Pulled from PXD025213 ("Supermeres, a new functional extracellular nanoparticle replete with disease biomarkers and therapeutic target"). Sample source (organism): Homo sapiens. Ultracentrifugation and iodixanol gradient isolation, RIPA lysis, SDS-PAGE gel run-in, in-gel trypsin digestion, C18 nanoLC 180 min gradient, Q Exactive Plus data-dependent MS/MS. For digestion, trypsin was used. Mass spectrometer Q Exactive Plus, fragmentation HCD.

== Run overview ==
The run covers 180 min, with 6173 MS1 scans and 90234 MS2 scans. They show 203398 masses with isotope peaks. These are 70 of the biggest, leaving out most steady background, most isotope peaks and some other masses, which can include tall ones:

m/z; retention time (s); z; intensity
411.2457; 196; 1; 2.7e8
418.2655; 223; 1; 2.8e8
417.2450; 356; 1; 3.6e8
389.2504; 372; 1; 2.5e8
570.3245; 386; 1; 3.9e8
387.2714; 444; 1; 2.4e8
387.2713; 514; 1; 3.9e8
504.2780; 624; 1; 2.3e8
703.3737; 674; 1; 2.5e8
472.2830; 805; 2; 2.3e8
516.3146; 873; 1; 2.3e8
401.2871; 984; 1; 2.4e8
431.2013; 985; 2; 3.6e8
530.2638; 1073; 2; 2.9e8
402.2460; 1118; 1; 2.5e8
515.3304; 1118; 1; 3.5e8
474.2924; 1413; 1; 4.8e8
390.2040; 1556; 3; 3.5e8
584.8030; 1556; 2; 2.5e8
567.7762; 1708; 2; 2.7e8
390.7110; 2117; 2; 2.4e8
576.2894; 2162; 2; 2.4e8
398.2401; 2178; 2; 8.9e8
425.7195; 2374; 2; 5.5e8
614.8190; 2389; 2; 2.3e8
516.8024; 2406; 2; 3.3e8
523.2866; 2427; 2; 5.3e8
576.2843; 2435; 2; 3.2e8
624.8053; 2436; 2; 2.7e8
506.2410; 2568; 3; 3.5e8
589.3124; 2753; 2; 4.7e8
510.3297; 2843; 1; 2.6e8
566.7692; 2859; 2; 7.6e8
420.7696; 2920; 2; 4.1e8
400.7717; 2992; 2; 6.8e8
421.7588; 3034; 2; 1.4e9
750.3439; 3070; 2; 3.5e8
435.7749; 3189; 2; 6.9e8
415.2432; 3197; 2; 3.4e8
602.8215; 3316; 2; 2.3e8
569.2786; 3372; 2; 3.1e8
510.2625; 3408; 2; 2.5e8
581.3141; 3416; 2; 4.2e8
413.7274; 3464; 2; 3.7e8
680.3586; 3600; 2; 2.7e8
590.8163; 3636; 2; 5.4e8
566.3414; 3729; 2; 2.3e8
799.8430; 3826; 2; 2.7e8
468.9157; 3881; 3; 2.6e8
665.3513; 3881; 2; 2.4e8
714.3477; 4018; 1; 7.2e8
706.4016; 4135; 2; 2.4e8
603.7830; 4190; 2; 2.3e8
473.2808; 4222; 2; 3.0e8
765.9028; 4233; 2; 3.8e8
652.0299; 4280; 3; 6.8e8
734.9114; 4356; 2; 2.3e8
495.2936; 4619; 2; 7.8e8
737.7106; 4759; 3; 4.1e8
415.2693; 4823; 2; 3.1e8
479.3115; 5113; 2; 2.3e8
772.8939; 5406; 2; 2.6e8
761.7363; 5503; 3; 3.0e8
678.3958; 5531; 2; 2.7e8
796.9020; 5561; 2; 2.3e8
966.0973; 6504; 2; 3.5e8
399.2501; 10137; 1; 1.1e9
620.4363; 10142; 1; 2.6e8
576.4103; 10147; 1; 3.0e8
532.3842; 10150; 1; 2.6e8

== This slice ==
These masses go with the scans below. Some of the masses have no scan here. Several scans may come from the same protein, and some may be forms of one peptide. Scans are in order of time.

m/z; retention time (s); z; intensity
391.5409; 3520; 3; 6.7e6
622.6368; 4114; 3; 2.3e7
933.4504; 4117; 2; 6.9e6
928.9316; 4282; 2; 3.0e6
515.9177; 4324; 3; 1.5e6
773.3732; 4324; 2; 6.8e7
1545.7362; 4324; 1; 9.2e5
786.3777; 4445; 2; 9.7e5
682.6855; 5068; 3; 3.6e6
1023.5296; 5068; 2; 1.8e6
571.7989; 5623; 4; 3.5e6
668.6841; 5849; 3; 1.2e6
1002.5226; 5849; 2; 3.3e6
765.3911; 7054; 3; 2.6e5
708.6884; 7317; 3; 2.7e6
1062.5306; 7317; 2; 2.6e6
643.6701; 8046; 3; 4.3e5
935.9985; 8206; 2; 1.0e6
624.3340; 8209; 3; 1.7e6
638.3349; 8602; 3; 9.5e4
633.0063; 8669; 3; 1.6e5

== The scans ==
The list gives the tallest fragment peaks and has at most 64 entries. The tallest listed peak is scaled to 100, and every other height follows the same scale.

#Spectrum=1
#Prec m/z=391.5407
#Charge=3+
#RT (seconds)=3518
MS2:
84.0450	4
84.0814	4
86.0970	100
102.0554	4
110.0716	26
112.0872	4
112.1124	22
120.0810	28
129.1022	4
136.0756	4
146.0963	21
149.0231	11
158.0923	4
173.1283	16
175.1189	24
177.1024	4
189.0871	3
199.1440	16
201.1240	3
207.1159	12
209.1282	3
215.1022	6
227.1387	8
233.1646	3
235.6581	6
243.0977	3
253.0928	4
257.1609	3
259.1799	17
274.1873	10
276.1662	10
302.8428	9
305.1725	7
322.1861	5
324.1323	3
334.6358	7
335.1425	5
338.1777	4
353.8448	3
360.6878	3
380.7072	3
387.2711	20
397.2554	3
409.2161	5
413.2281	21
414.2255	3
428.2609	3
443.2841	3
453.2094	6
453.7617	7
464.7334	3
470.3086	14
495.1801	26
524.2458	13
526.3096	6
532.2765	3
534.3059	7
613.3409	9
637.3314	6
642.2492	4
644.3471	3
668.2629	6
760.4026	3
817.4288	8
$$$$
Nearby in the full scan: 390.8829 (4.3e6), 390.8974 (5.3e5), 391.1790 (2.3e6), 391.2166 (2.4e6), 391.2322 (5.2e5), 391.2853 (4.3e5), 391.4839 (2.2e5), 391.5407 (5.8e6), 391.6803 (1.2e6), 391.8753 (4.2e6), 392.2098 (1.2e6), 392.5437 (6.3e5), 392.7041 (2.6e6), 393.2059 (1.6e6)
Peak assignments: {"86.0970": "imm. L/I", "120.0810": "imm. F", "110.0716": "imm. H", "175.1189": "y1", "112.1124": "a1", "413.2281": "y3", "199.1440": "a2", "173.1283": "internal-SI-CO", "207.1159": "y3^2+", "276.1662": "y2", "613.3409": "y5", "817.4288": "y7", "227.1387": "b2", "526.3096": "y4", "409.2161": "y7^2+", "84.0450": "imm. E-H2O", "112.0872": "imm. R-NH3", "102.0554": "imm. E", "158.0923": "y1-NH3", "209.1282": "b2-H2O", "464.7334": "y8-H2O^2+", "380.7072": "y6^2+", "201.1240": "internal-SI"}
Call: [+26.0157]-LSEGFSIHTR 0.85
Protein: Proteasome subunit beta type-1 (PSMB1, P20618)

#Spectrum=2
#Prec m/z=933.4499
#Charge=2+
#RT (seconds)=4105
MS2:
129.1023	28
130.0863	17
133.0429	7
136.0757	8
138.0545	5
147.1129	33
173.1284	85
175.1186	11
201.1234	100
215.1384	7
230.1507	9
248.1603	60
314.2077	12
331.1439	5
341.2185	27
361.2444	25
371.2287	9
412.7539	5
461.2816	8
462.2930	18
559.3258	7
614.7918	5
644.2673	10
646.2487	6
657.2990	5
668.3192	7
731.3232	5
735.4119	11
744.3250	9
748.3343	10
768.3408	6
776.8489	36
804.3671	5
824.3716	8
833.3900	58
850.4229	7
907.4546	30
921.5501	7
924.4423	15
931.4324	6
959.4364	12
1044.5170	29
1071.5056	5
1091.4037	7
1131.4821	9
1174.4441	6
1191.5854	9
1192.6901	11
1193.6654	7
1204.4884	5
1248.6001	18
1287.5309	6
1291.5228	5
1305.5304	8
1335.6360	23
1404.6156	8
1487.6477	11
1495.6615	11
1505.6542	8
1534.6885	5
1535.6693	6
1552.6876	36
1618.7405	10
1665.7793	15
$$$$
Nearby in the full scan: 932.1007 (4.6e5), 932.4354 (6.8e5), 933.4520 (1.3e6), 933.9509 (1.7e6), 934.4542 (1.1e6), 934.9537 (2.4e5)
Peak assignments: {"201.1234": "b2", "173.1284": "a2", "248.1603": "y2", "833.3900": "y15^2+", "776.8489": "y14^2+", "1552.6876": "y14", "147.1129": "y1", "907.4546": "y8", "1044.5170": "y9", "129.1023": "y1-H2O", "361.2444": "y3", "1335.6360": "y12", "462.2930": "y4", "1248.6001": "y11", "130.0863": "y1-NH3", "924.4423": "precursor-H2O^2+", "1665.7793": "y15", "314.2077": "b3", "959.4364": "b9", "1495.6615": "y13", "735.4119": "y6", "1487.6477": "b14-H2O", "748.3343": "y13^2+", "1618.7405": "b15", "744.3250": "b14-H2O^2+", "230.1507": "y2-H2O", "1191.5854": "y10", "371.2287": "b4", "1131.4821": "b11", "1404.6156": "b13", "1505.6542": "b14", "824.3716": "y15-H2O^2+", "133.0429": "imm. C(cam)", "215.1384": "internal-LT", "668.3192": "y12^2+", "850.4229": "y7", "1535.6693": "y14-NH3", "768.3408": "y14-NH3^2+", "657.2990": "b7-H2O", "1534.6885": "y14-H2O", "1291.5228": "b12", "331.1439": "internal-IGC[+57.0215]", "804.3671": "b8-H2O"}
Call: TVIGC[+57.0215]SGFHGDC[+57.0215]LTLTK 0.99
Protein: Proteasome subunit beta type-1 (PSMB1, P20618)

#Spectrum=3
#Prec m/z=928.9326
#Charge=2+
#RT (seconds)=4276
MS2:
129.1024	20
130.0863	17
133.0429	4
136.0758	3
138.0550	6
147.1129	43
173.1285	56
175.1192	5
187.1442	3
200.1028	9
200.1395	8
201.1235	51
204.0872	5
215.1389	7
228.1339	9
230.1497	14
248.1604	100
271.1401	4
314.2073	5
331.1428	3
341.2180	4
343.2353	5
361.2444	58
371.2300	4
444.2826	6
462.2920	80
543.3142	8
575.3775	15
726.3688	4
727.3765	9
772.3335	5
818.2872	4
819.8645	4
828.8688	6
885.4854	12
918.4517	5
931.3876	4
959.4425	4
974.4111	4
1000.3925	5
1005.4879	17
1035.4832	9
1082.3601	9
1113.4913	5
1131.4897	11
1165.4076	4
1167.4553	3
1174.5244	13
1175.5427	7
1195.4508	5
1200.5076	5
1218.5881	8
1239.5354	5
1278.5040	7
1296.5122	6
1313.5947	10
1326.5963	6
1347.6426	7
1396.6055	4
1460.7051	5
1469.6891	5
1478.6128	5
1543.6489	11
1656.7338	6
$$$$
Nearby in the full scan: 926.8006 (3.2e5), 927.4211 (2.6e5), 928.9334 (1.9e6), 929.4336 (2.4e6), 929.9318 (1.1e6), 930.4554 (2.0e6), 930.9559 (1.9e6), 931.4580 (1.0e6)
Relative to scan 2, this peptide measures about 9.03 Da lighter. Shared peaks include that scan's b3, b4, b9, b11, y1, y2, y3 and y4. Shifted by that mass, divided by the ion's charge: scan 2's y6 to 726.3688, y9 to 1035.4832, y12 to 1326.5963, y14 to 1543.6489, y14^2+ to 772.3335.
Peak assignments: {"248.1604": "y2", "462.2920": "y4", "361.2444": "y3", "173.1285": "a2", "201.1235": "b2", "147.1129": "y1", "129.1024": "y1-H2O", "130.0863": "y1-NH3", "575.3775": "y5", "230.1497": "y2-H2O", "1543.6489": "y14", "1131.4897": "b11", "1035.4832": "y9", "215.1389": "internal-LT", "828.8688": "y15^2+", "444.2826": "y4-H2O", "1326.5963": "y12", "1656.7338": "y15", "314.2073": "b3", "343.2353": "y3-H2O", "1478.6128": "b14-H2O", "772.3335": "y14^2+", "819.8645": "y15-H2O^2+", "133.0429": "imm. C(cam)", "726.3688": "y6", "371.2300": "b4", "959.4425": "b9", "331.1428": "internal-IGC[+57.0215]", "187.1442": "internal-LT-CO"}
Call: TVIGC[+57.0215]SGFHGDC[+47.9847]LTLTK 0.90
Protein: Proteasome subunit beta type-1 (PSMB1, P20618)

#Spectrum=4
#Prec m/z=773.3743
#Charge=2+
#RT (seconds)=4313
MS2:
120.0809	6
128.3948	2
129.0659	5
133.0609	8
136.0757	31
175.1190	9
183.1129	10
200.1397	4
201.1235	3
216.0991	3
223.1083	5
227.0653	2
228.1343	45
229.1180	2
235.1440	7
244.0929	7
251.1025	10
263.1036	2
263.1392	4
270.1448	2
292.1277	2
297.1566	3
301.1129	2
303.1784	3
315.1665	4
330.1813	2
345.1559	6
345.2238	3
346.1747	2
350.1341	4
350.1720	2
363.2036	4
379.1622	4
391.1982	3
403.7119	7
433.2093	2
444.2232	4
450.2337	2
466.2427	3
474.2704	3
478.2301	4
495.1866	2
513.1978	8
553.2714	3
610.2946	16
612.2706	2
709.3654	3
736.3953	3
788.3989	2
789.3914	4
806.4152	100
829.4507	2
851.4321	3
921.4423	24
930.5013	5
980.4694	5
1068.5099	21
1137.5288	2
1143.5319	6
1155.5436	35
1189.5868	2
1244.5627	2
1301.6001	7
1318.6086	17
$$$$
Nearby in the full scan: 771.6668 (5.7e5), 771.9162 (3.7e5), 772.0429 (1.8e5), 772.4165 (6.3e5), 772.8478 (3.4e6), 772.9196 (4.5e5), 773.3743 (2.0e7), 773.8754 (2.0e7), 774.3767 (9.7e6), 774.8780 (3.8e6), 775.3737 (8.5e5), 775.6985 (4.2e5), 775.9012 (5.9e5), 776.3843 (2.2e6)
Peak assignments: {"806.4152": "y7", "228.1343": "b3", "1155.5436": "y10", "136.0757": "imm. Y", "921.4423": "y8", "1068.5099": "y9", "1318.6086": "y11", "610.2946": "y5", "251.1025": "internal-YS", "175.1190": "y1", "513.1978": "internal-YSFD", "403.7119": "y7^2+", "235.1440": "internal-VY-CO", "120.0809": "imm. F", "129.0659": "b2", "223.1083": "internal-YS-CO", "350.1341": "internal-SFD", "363.2036": "a4", "263.1392": "internal-VY", "379.1622": "internal-SYQ", "200.1397": "a3", "789.3914": "y7-NH3", "478.2301": "b5", "466.2427": "y3", "709.3654": "y6", "391.1982": "b4", "553.2714": "y4", "303.1784": "y2", "788.3989": "y7-H2O", "292.1277": "internal-YQ", "350.1720": "internal-VYS", "450.2337": "a5", "263.1036": "internal-FD", "1137.5288": "y10-H2O"}
Call: GAVYSFDPVGSYQR 0.99
Protein: Proteasome subunit beta type-1 (PSMB1, P20618)

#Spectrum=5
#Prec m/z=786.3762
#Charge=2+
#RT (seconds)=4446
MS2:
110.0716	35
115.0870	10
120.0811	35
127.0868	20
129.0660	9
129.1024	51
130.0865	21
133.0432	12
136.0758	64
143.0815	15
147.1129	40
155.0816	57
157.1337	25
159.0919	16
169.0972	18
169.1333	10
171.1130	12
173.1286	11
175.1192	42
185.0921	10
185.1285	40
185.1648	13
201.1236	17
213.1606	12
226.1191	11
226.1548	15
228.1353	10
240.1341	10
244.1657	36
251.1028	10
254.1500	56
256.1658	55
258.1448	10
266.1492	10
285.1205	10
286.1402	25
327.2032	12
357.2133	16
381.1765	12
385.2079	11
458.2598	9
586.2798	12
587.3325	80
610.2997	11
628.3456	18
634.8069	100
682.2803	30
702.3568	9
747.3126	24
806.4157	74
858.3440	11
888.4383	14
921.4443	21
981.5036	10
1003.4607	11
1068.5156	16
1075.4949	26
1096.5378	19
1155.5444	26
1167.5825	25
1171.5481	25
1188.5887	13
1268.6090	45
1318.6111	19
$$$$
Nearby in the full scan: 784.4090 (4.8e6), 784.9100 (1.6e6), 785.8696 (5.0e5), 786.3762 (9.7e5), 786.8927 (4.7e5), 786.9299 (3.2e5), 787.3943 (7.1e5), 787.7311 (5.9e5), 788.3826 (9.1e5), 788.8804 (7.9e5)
Relative to scan 4, this peptide measures about 26.00 Da heavier. Recurring here: scan 4's y1, y5, y7, y8, y9, y10 and y11.
Peak assignments: {"806.4157": "y7", "136.0758": "imm. Y", "155.0816": "b2", "254.1500": "b3", "175.1192": "y1", "120.0811": "imm. F", "1155.5444": "y10", "921.4443": "y8", "127.0868": "a2", "1318.6111": "y11", "1068.5156": "y9", "226.1548": "a3", "610.2997": "y5"}
Call: [+26.0157]-GAVYSFDPVGSYQR 0.85
Protein: Proteasome subunit beta type-1 (PSMB1, P20618)

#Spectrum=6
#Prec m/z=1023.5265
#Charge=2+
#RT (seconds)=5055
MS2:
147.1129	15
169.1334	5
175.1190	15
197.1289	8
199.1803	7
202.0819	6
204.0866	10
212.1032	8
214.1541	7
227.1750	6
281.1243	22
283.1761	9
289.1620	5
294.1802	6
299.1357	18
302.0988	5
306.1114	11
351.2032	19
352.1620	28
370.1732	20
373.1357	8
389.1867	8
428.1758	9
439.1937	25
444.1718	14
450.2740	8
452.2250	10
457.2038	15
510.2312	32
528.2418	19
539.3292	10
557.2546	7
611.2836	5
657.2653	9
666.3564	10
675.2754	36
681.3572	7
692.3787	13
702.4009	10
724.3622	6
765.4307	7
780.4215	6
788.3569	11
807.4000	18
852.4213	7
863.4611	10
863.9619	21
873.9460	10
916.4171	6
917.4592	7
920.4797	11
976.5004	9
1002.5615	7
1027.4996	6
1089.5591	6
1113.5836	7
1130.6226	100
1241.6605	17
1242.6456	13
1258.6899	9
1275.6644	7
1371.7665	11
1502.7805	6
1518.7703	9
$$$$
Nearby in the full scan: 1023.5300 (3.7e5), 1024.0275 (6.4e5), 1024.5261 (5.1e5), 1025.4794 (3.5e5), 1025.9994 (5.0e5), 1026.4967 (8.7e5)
Peak assignments: {"1130.6226": "y10", "675.2754": "b8", "510.2312": "b7-H2O", "352.1620": "b5-H2O", "439.1937": "b6-H2O", "281.1243": "b4-H2O", "370.1732": "b5", "528.2418": "b7", "351.2032": "y3", "807.4000": "y7", "299.1357": "b4", "1241.6605": "y11-NH3", "457.2038": "b6", "147.1129": "y1", "692.3787": "y6", "788.3569": "b9", "306.1114": "internal-SAM[+15.9949]", "1371.7665": "y12", "920.4797": "y8", "1258.6899": "y11", "657.2653": "b8-H2O", "389.1867": "internal-M[+15.9949]LQ", "212.1032": "b3", "450.2740": "y4", "1113.5836": "y10-NH3", "199.1803": "internal-LL-CO", "681.3572": "internal-PLLDNQ", "852.4213": "b10-CH4SO", "202.0819": "internal-GGS", "227.1750": "internal-LL", "294.1802": "y2", "724.3622": "b9-CH4SO", "916.4171": "b10", "611.2836": "b8-CH4SO"}
Call: [+26.0157]-AGGSASAM[+15.9949]LQPLLDNQVGFK 0.85
Protein: Proteasome subunit beta type-1 (PSMB1, P20618)

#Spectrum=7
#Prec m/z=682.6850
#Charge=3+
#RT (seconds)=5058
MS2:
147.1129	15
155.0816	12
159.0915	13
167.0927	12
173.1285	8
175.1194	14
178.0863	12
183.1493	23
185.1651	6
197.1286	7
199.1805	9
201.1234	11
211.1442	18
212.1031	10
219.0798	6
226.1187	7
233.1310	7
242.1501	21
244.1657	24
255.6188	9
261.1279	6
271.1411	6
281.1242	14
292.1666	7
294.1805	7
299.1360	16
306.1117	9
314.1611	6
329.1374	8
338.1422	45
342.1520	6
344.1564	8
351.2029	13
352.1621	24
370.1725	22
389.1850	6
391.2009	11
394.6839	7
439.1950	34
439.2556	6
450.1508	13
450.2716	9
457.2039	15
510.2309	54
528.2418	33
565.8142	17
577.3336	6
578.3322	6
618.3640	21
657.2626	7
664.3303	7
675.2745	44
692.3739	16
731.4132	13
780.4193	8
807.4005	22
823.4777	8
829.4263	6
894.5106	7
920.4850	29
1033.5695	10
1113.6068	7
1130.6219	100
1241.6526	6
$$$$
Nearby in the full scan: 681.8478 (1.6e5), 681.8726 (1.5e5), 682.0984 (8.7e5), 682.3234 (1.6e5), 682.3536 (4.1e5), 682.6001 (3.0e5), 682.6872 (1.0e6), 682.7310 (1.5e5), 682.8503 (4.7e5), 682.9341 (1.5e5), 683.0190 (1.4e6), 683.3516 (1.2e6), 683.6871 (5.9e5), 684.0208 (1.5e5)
The same neutral mass as scan 6, at another charge and at about the same time. Recurring here: that scan's y1, y2, y3, y4, y6, y7, y8 and y10.
Peak assignments: {"1130.6219": "y10", "510.2309": "b7-H2O", "675.2745": "b8", "439.1950": "b6-H2O", "528.2418": "b7", "920.4850": "y8", "352.1621": "b5-H2O", "183.1493": "internal-PL-CO", "370.1725": "b5", "807.4005": "y7", "242.1501": "internal-LQ", "211.1442": "internal-PL", "565.8142": "y10^2+", "299.1360": "b4", "692.3739": "y6", "457.2039": "b6", "147.1129": "y1", "281.1242": "b4-H2O", "351.2029": "y3", "155.0816": "b2", "1033.5695": "y9", "212.1031": "b3", "306.1117": "internal-SAM[+15.9949]", "450.2716": "y4", "226.1187": "internal-QP", "657.2626": "b8-H2O", "233.1310": "internal-M[+15.9949]L-CO", "294.1805": "y2", "1241.6526": "y11-NH3", "271.1411": "a4", "578.3322": "y5", "389.1850": "internal-M[+15.9949]LQ", "439.2556": "internal-PLLD", "219.0798": "internal-AM[+15.9949]", "261.1279": "internal-M[+15.9949]L"}
Call: [+26.0157]-AGGSASAM[+15.9949]LQPLLDNQVGFK 0.90
Protein: Proteasome subunit beta type-1 (PSMB1, P20618)

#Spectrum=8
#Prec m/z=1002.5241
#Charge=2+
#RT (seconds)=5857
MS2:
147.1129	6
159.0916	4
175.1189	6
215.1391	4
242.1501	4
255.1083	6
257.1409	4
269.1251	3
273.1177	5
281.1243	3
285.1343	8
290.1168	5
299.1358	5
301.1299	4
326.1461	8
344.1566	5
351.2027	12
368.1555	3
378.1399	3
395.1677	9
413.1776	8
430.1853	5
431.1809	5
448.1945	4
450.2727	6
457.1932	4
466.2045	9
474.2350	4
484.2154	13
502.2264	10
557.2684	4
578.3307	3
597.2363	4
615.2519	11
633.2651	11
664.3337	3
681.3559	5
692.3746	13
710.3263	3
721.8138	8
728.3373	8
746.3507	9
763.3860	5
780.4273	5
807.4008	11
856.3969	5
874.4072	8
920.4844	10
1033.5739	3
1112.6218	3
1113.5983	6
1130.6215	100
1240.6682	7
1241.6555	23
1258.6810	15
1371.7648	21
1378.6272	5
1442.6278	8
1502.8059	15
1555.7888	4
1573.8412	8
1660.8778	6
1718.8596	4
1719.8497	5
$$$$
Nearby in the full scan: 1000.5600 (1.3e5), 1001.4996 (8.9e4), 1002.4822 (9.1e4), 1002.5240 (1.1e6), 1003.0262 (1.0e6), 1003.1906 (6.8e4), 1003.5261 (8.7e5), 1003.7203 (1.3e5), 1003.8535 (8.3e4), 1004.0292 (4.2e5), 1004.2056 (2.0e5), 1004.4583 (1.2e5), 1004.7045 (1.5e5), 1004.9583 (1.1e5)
Relative to scan 7, the neutral mass is about 42.00 Da lighter. The peaks in common include that scan's y3, y4, y5, y6, y7, y8, y9 and y10. Moved by the same mass: scan 7's b8 to 633.2651.
Peak assignments: {"1130.6215": "y10", "1241.6555": "y11-NH3", "1371.7648": "y12", "1502.8059": "y13", "1258.6810": "y11", "692.3746": "y6", "484.2154": "b7-H2O", "351.2027": "y3", "615.2519": "b8-H2O", "633.2651": "b8", "807.4008": "y7", "502.2264": "b7", "920.4844": "y8", "746.3507": "b9", "413.1776": "b6-H2O", "326.1461": "b5-H2O", "728.3373": "b9-H2O", "1573.8412": "y14", "874.4072": "b10", "1240.6682": "y11-H2O", "1660.8778": "y15", "450.2727": "y4", "1113.5983": "y10-NH3", "255.1083": "b4-H2O", "147.1129": "y1", "681.3559": "internal-PLLDNQ", "856.3969": "b10-H2O", "344.1566": "b5", "290.1168": "internal-SAM", "273.1177": "b4", "242.1501": "internal-LQ", "578.3307": "y5", "1033.5739": "y9"}
Call: AGGSASAMLQPLLDNQVGFK 0.99
Protein: Proteasome subunit beta type-1 (PSMB1, P20618)

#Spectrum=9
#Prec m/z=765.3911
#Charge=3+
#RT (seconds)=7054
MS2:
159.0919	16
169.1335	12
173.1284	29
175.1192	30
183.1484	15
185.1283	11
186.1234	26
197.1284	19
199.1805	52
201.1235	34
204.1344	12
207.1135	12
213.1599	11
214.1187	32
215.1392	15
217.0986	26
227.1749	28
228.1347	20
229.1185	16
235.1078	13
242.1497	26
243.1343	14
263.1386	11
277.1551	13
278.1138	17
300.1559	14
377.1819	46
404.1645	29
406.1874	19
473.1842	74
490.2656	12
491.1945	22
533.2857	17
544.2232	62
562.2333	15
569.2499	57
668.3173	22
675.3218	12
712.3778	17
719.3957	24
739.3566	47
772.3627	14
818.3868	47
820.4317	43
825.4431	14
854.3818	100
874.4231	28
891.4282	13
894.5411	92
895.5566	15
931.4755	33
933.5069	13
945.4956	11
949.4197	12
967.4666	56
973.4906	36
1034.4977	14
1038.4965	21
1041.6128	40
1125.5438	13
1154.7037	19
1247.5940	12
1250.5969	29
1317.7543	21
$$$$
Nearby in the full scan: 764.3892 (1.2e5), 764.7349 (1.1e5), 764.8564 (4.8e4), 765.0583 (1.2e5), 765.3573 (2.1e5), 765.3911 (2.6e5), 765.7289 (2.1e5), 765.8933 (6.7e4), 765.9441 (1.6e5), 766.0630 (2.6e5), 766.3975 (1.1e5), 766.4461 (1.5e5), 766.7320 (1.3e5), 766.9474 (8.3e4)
Peak assignments: {"818.3868": "y8", "973.4906": "b7", "931.4755": "y9", "1250.5969": "b9", "874.4231": "b6", "186.1234": "y2-H2O", "204.1344": "y2", "945.4956": "a7"}
Call: RFFPYYVYNIIGGLDEE[+14.0157]GK 0.20; else RFFPYYVYNIIGGLDE[+14.0157]EGK 0.15
Positional isomers that this scan does not fully resolve.
Protein: Proteasome subunit beta type-1 (PSMB1, P20618), if the peptide is right

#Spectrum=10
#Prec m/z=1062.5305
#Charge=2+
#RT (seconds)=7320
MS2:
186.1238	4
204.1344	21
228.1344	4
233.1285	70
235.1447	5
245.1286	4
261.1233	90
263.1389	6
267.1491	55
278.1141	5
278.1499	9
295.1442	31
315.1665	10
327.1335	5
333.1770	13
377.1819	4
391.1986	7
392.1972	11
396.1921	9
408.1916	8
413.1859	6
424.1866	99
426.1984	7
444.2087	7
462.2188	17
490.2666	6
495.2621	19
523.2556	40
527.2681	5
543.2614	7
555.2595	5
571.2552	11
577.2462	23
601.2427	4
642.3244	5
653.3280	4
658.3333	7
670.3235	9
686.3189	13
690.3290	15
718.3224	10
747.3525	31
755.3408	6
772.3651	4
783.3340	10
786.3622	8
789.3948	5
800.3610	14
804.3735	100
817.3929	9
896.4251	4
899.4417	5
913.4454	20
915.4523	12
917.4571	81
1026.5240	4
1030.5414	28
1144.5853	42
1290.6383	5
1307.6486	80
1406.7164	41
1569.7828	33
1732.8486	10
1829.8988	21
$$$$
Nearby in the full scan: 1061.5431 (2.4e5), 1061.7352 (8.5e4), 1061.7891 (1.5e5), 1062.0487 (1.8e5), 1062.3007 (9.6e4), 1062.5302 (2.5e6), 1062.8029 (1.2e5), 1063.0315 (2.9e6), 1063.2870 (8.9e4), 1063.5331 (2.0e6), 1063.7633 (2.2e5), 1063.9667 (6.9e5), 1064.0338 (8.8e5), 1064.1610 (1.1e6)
Peak assignments: {"804.3735": "y8", "424.1866": "internal-PYY", "261.1233": "internal-PY", "917.4571": "y9", "1307.6486": "y12", "233.1285": "internal-PY-CO", "267.1491": "a2", "1144.5853": "y11", "1406.7164": "y13", "523.2556": "internal-PYYV", "1569.7828": "y14", "747.3525": "y7", "295.1442": "b2", "1030.5414": "y10", "577.2462": "y5", "1829.8988": "y16", "204.1344": "y2", "462.2188": "y4", "690.3290": "y6", "800.3610": "internal-PYYVYN", "686.3189": "internal-PYYVY", "333.1770": "y3", "915.4523": "y16^2+", "392.1972": "b3", "571.2552": "internal-FPYY", "1732.8486": "y15", "315.1665": "y3-H2O", "718.3224": "b5", "817.3929": "b6", "786.3622": "y8-H2O", "408.1916": "internal-FPY", "391.1986": "internal-YNI", "444.2087": "y4-H2O", "263.1389": "internal-YV", "490.2666": "internal-VYNI", "278.1141": "internal-YN", "555.2595": "b4", "789.3948": "a6", "327.1335": "internal-YY", "235.1447": "internal-YV-CO", "527.2681": "a4", "899.4417": "y9-H2O", "377.1819": "internal-VYN", "245.1286": "internal-FP", "228.1344": "internal-NI", "186.1238": "y2-H2O"}
Call: FFPYYVYNIIGGLDEEGK 0.99
Protein: Proteasome subunit beta type-1 (PSMB1, P20618)

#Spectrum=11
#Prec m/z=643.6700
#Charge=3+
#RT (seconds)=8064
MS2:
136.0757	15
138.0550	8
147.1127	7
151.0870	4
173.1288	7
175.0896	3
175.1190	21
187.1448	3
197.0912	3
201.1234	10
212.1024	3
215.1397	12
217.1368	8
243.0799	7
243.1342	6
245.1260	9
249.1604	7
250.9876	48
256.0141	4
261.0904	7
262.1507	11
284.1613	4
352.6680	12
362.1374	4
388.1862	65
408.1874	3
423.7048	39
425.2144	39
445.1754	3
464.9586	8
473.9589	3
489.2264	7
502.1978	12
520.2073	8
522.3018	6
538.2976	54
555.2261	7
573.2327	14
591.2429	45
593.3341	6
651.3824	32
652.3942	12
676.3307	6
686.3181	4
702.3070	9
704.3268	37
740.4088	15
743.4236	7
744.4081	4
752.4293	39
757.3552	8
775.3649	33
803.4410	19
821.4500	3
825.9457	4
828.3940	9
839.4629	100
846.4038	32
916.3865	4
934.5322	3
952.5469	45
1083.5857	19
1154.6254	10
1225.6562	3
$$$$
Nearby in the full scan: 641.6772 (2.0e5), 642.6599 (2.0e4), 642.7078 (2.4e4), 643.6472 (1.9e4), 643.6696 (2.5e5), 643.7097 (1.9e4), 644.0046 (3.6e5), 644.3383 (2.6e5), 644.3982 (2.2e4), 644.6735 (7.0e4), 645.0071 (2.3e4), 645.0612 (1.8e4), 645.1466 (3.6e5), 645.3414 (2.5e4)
Peak assignments: {"839.4629": "y7", "538.2976": "y4", "952.5469": "y8", "591.2429": "b6", "752.4293": "y6", "425.2144": "y3", "704.3268": "b7", "775.3649": "b8", "846.4038": "b9", "651.3824": "y5", "175.1190": "y1", "1083.5857": "y9", "136.0757": "imm. Y", "573.2327": "b6-H2O", "215.1397": "internal-TI", "502.1978": "b5-H2O", "262.1507": "y2", "1154.6254": "y10", "201.1234": "internal-LS", "828.3940": "b9-H2O", "245.1260": "y2-NH3", "757.3552": "b8-H2O", "520.2073": "b5", "261.0904": "b2", "173.1288": "internal-LS-CO", "243.0799": "b2-H2O", "676.3307": "a7", "686.3181": "b7-H2O", "825.9457": "y16-H2O^2+", "362.1374": "b3", "934.5322": "y8-H2O", "445.1754": "b4-H2O", "408.1874": "y3-NH3", "187.1448": "internal-TI-CO", "821.4500": "y7-H2O", "1225.6562": "y11", "197.0912": "b2-CH4SO"}
Call: [+42.0106]-AM[+15.9949]TTGAIAAMLSTILYSR 0.70
Protein: Proteasome subunit beta type-1 (PSMB1, P20618), if the peptide is right

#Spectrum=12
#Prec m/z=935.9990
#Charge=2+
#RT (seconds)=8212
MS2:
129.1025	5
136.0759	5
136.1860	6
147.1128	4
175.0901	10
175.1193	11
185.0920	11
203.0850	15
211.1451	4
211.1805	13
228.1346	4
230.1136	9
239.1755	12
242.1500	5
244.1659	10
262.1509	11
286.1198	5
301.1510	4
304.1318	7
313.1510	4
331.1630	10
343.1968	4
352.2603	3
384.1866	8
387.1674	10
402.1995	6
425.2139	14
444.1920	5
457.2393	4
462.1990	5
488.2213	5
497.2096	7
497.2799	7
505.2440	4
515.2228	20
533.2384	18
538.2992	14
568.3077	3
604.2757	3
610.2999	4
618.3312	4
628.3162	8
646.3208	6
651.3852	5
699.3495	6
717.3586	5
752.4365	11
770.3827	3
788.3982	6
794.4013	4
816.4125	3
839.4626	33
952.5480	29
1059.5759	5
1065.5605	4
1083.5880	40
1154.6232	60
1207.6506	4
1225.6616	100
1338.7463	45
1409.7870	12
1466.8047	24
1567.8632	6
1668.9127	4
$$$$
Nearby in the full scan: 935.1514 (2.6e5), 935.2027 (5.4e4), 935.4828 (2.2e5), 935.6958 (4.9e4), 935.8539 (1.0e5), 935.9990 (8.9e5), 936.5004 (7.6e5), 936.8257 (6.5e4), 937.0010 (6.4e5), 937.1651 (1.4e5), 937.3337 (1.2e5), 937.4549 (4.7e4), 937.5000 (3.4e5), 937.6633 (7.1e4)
Peak assignments: {"1225.6616": "y11", "1154.6232": "y10", "1338.7463": "y12", "1083.5880": "y9", "839.4626": "y7", "952.5480": "y8", "1466.8047": "y14", "515.2228": "b6-H2O", "533.2384": "b6", "203.0850": "b2", "538.2992": "y4", "425.2139": "y3", "1409.7870": "y13", "752.4365": "y6", "175.1193": "y1", "262.1509": "y2", "387.1674": "b4-H2O", "331.1630": "internal-TTGA", "175.0901": "a2", "230.1136": "internal-TGA", "628.3162": "b7-H2O", "304.1318": "b3", "646.3208": "b7", "699.3495": "b8-H2O", "1567.8632": "y15", "788.3982": "b9", "651.3852": "y5", "444.1920": "b5-H2O", "136.0759": "imm. Y", "462.1990": "b5", "717.3586": "b8", "242.1500": "internal-GAI", "286.1198": "b3-H2O", "1668.9127": "y16", "505.2440": "a6", "343.1968": "internal-TGAI", "618.3312": "a7", "1207.6506": "y11-H2O", "770.3827": "b9-H2O"}
Call: AMTTGAIAAMLSTILYSR 0.99
Protein: Proteasome subunit beta type-1 (PSMB1, P20618)

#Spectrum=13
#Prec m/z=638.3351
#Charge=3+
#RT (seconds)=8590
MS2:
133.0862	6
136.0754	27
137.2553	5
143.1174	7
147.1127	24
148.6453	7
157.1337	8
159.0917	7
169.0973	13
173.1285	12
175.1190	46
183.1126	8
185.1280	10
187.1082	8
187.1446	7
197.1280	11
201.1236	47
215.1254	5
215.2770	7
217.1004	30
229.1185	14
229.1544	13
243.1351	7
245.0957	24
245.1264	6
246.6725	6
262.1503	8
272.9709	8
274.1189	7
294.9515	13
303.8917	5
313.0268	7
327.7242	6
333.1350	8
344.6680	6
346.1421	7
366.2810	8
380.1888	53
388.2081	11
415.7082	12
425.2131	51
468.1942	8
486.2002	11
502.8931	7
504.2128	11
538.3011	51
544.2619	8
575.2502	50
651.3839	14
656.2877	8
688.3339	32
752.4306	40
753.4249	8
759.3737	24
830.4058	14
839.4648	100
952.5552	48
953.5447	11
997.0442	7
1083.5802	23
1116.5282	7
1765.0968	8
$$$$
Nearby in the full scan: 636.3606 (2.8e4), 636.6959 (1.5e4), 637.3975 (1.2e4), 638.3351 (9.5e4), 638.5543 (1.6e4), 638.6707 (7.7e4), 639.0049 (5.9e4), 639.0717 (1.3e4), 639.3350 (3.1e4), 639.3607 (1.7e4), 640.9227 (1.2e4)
Compared with scan 12, this peptide measures about 42.00 Da heavier. Recurring here: scan 12's y2, y3, y4, y5, y6, y7, y8 and y9. Shifted by that mass: that scan's b6 to 575.2502, b7 to 688.3339, b8 to 759.3737, b9 to 830.4058.
Peak assignments: {"839.4648": "y7", "425.2131": "y3", "538.3011": "y4", "575.2502": "b6", "952.5552": "y8", "201.1236": "internal-LS", "175.1190": "y1", "752.4306": "y6", "688.3339": "b7", "217.1004": "a2", "136.0754": "imm. Y", "759.3737": "b8", "245.0957": "b2", "1083.5802": "y9", "651.3839": "y5", "830.4058": "b9", "173.1285": "internal-LS-CO", "504.2128": "b5", "486.2002": "b5-H2O", "185.1280": "internal-AI", "183.1126": "internal-LS-H2O", "262.1503": "y2", "157.1337": "internal-AI-CO", "346.1421": "b3", "245.1264": "y2-NH3"}
Call: [+26.0157]-AM[+15.9949]TTGAIAAMLSTILYSR 0.85
Protein: Proteasome subunit beta type-1 (PSMB1, P20618)

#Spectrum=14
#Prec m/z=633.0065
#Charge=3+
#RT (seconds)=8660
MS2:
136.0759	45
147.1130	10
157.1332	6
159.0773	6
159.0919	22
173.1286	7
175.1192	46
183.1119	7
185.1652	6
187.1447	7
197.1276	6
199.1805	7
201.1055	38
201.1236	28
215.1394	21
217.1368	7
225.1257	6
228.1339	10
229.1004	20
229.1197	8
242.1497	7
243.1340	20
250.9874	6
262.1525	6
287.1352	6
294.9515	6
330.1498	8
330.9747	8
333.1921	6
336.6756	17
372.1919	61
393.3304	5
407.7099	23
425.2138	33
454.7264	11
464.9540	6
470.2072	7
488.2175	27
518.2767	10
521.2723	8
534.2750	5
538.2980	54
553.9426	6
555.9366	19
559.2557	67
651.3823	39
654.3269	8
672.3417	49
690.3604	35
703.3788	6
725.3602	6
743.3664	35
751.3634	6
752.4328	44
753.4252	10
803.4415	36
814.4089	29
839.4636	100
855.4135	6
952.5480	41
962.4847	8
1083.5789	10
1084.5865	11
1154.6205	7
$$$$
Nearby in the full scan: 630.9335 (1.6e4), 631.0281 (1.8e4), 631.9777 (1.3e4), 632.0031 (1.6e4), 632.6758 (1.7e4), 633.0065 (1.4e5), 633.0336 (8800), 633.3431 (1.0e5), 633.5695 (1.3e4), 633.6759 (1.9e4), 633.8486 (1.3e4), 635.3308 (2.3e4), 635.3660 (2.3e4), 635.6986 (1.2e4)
Relative to scan 13, the neutral mass is about 15.99 Da lighter. The peaks in common include scan 13's y2, y3, y4, y5, y6, y7, y8 and y9. Shifted by that mass: scan 13's b3 to 330.1498, b5 to 488.2175, b6 to 559.2557, b7 to 672.3417, b9 to 814.4089.
Peak assignments: {"839.4636": "y7", "559.2557": "b6", "538.2980": "y4", "672.3417": "b7", "175.1192": "y1", "136.0759": "imm. Y", "752.4328": "y6", "952.5480": "y8", "651.3823": "y5", "201.1055": "a2", "743.3664": "b8", "425.2138": "y3", "814.4089": "b9", "201.1236": "internal-LS", "488.2175": "b5", "215.1394": "internal-TI", "229.1004": "b2", "1084.5865": "y9 iso1", "1083.5789": "y9", "654.3269": "b7-H2O", "330.1498": "b3", "521.2723": "y4-NH3", "470.2072": "b5-H2O", "1154.6205": "y10", "187.1447": "internal-TI-CO", "242.1497": "internal-GAI", "183.1119": "internal-LS-H2O", "173.1286": "internal-LS-CO", "262.1525": "y2", "197.1276": "internal-TI-H2O", "159.0773": "internal-TG", "725.3602": "b8-H2O"}
Call: [+26.0157]-AMTTGAIAAMLSTILYSR 0.80
Protein: Proteasome subunit beta type-1 (PSMB1, P20618), if the peptide is right

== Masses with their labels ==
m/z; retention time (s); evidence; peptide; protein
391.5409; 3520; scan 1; [+26.0157]-LSEGFSIHTR; PSMB1
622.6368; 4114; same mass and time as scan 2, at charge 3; TVIGC[+57.0215]SGFHGDC[+57.0215]LTLTK; PSMB1
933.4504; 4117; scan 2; TVIGC[+57.0215]SGFHGDC[+57.0215]LTLTK; PSMB1
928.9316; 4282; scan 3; TVIGC[+57.0215]SGFHGDC[+47.9847]LTLTK; PSMB1
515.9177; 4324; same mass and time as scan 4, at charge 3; GAVYSFDPVGSYQR; PSMB1
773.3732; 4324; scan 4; GAVYSFDPVGSYQR; PSMB1
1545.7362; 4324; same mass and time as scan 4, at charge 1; GAVYSFDPVGSYQR; PSMB1
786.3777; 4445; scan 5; [+26.0157]-GAVYSFDPVGSYQR; PSMB1
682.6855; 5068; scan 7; [+26.0157]-AGGSASAM[+15.9949]LQPLLDNQVGFK; PSMB1
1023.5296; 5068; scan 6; [+26.0157]-AGGSASAM[+15.9949]LQPLLDNQVGFK; PSMB1
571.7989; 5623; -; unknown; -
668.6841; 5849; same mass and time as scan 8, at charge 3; AGGSASAMLQPLLDNQVGFK; PSMB1
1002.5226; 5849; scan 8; AGGSASAMLQPLLDNQVGFK; PSMB1
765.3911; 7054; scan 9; RFFPYYVYNIIGGLDEE[+14.0157]GK (only a guess); PSMB1, if the peptide is right
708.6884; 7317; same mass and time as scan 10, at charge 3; FFPYYVYNIIGGLDEEGK; PSMB1
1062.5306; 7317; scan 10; FFPYYVYNIIGGLDEEGK; PSMB1
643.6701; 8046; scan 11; [+42.0106]-AM[+15.9949]TTGAIAAMLSTILYSR (uncertain); PSMB1, if the peptide is right
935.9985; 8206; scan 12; AMTTGAIAAMLSTILYSR; PSMB1
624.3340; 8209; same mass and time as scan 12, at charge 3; AMTTGAIAAMLSTILYSR; PSMB1
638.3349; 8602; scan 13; [+26.0157]-AM[+15.9949]TTGAIAAMLSTILYSR; PSMB1
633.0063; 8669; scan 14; [+26.0157]-AMTTGAIAAMLSTILYSR (uncertain); PSMB1, if the peptide is right

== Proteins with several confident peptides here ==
- Scans 1, 2, 3, 4, 5, 6, 7, 8, 10, 12 and 13: 6 peptides of Proteasome subunit beta type-1 (PSMB1, P20618). These scans cover residues 57-66, 78-94, 110-127, 129-160 and 165-184 of its 241 residues. Scans 9, 11 and 14 may belong here too.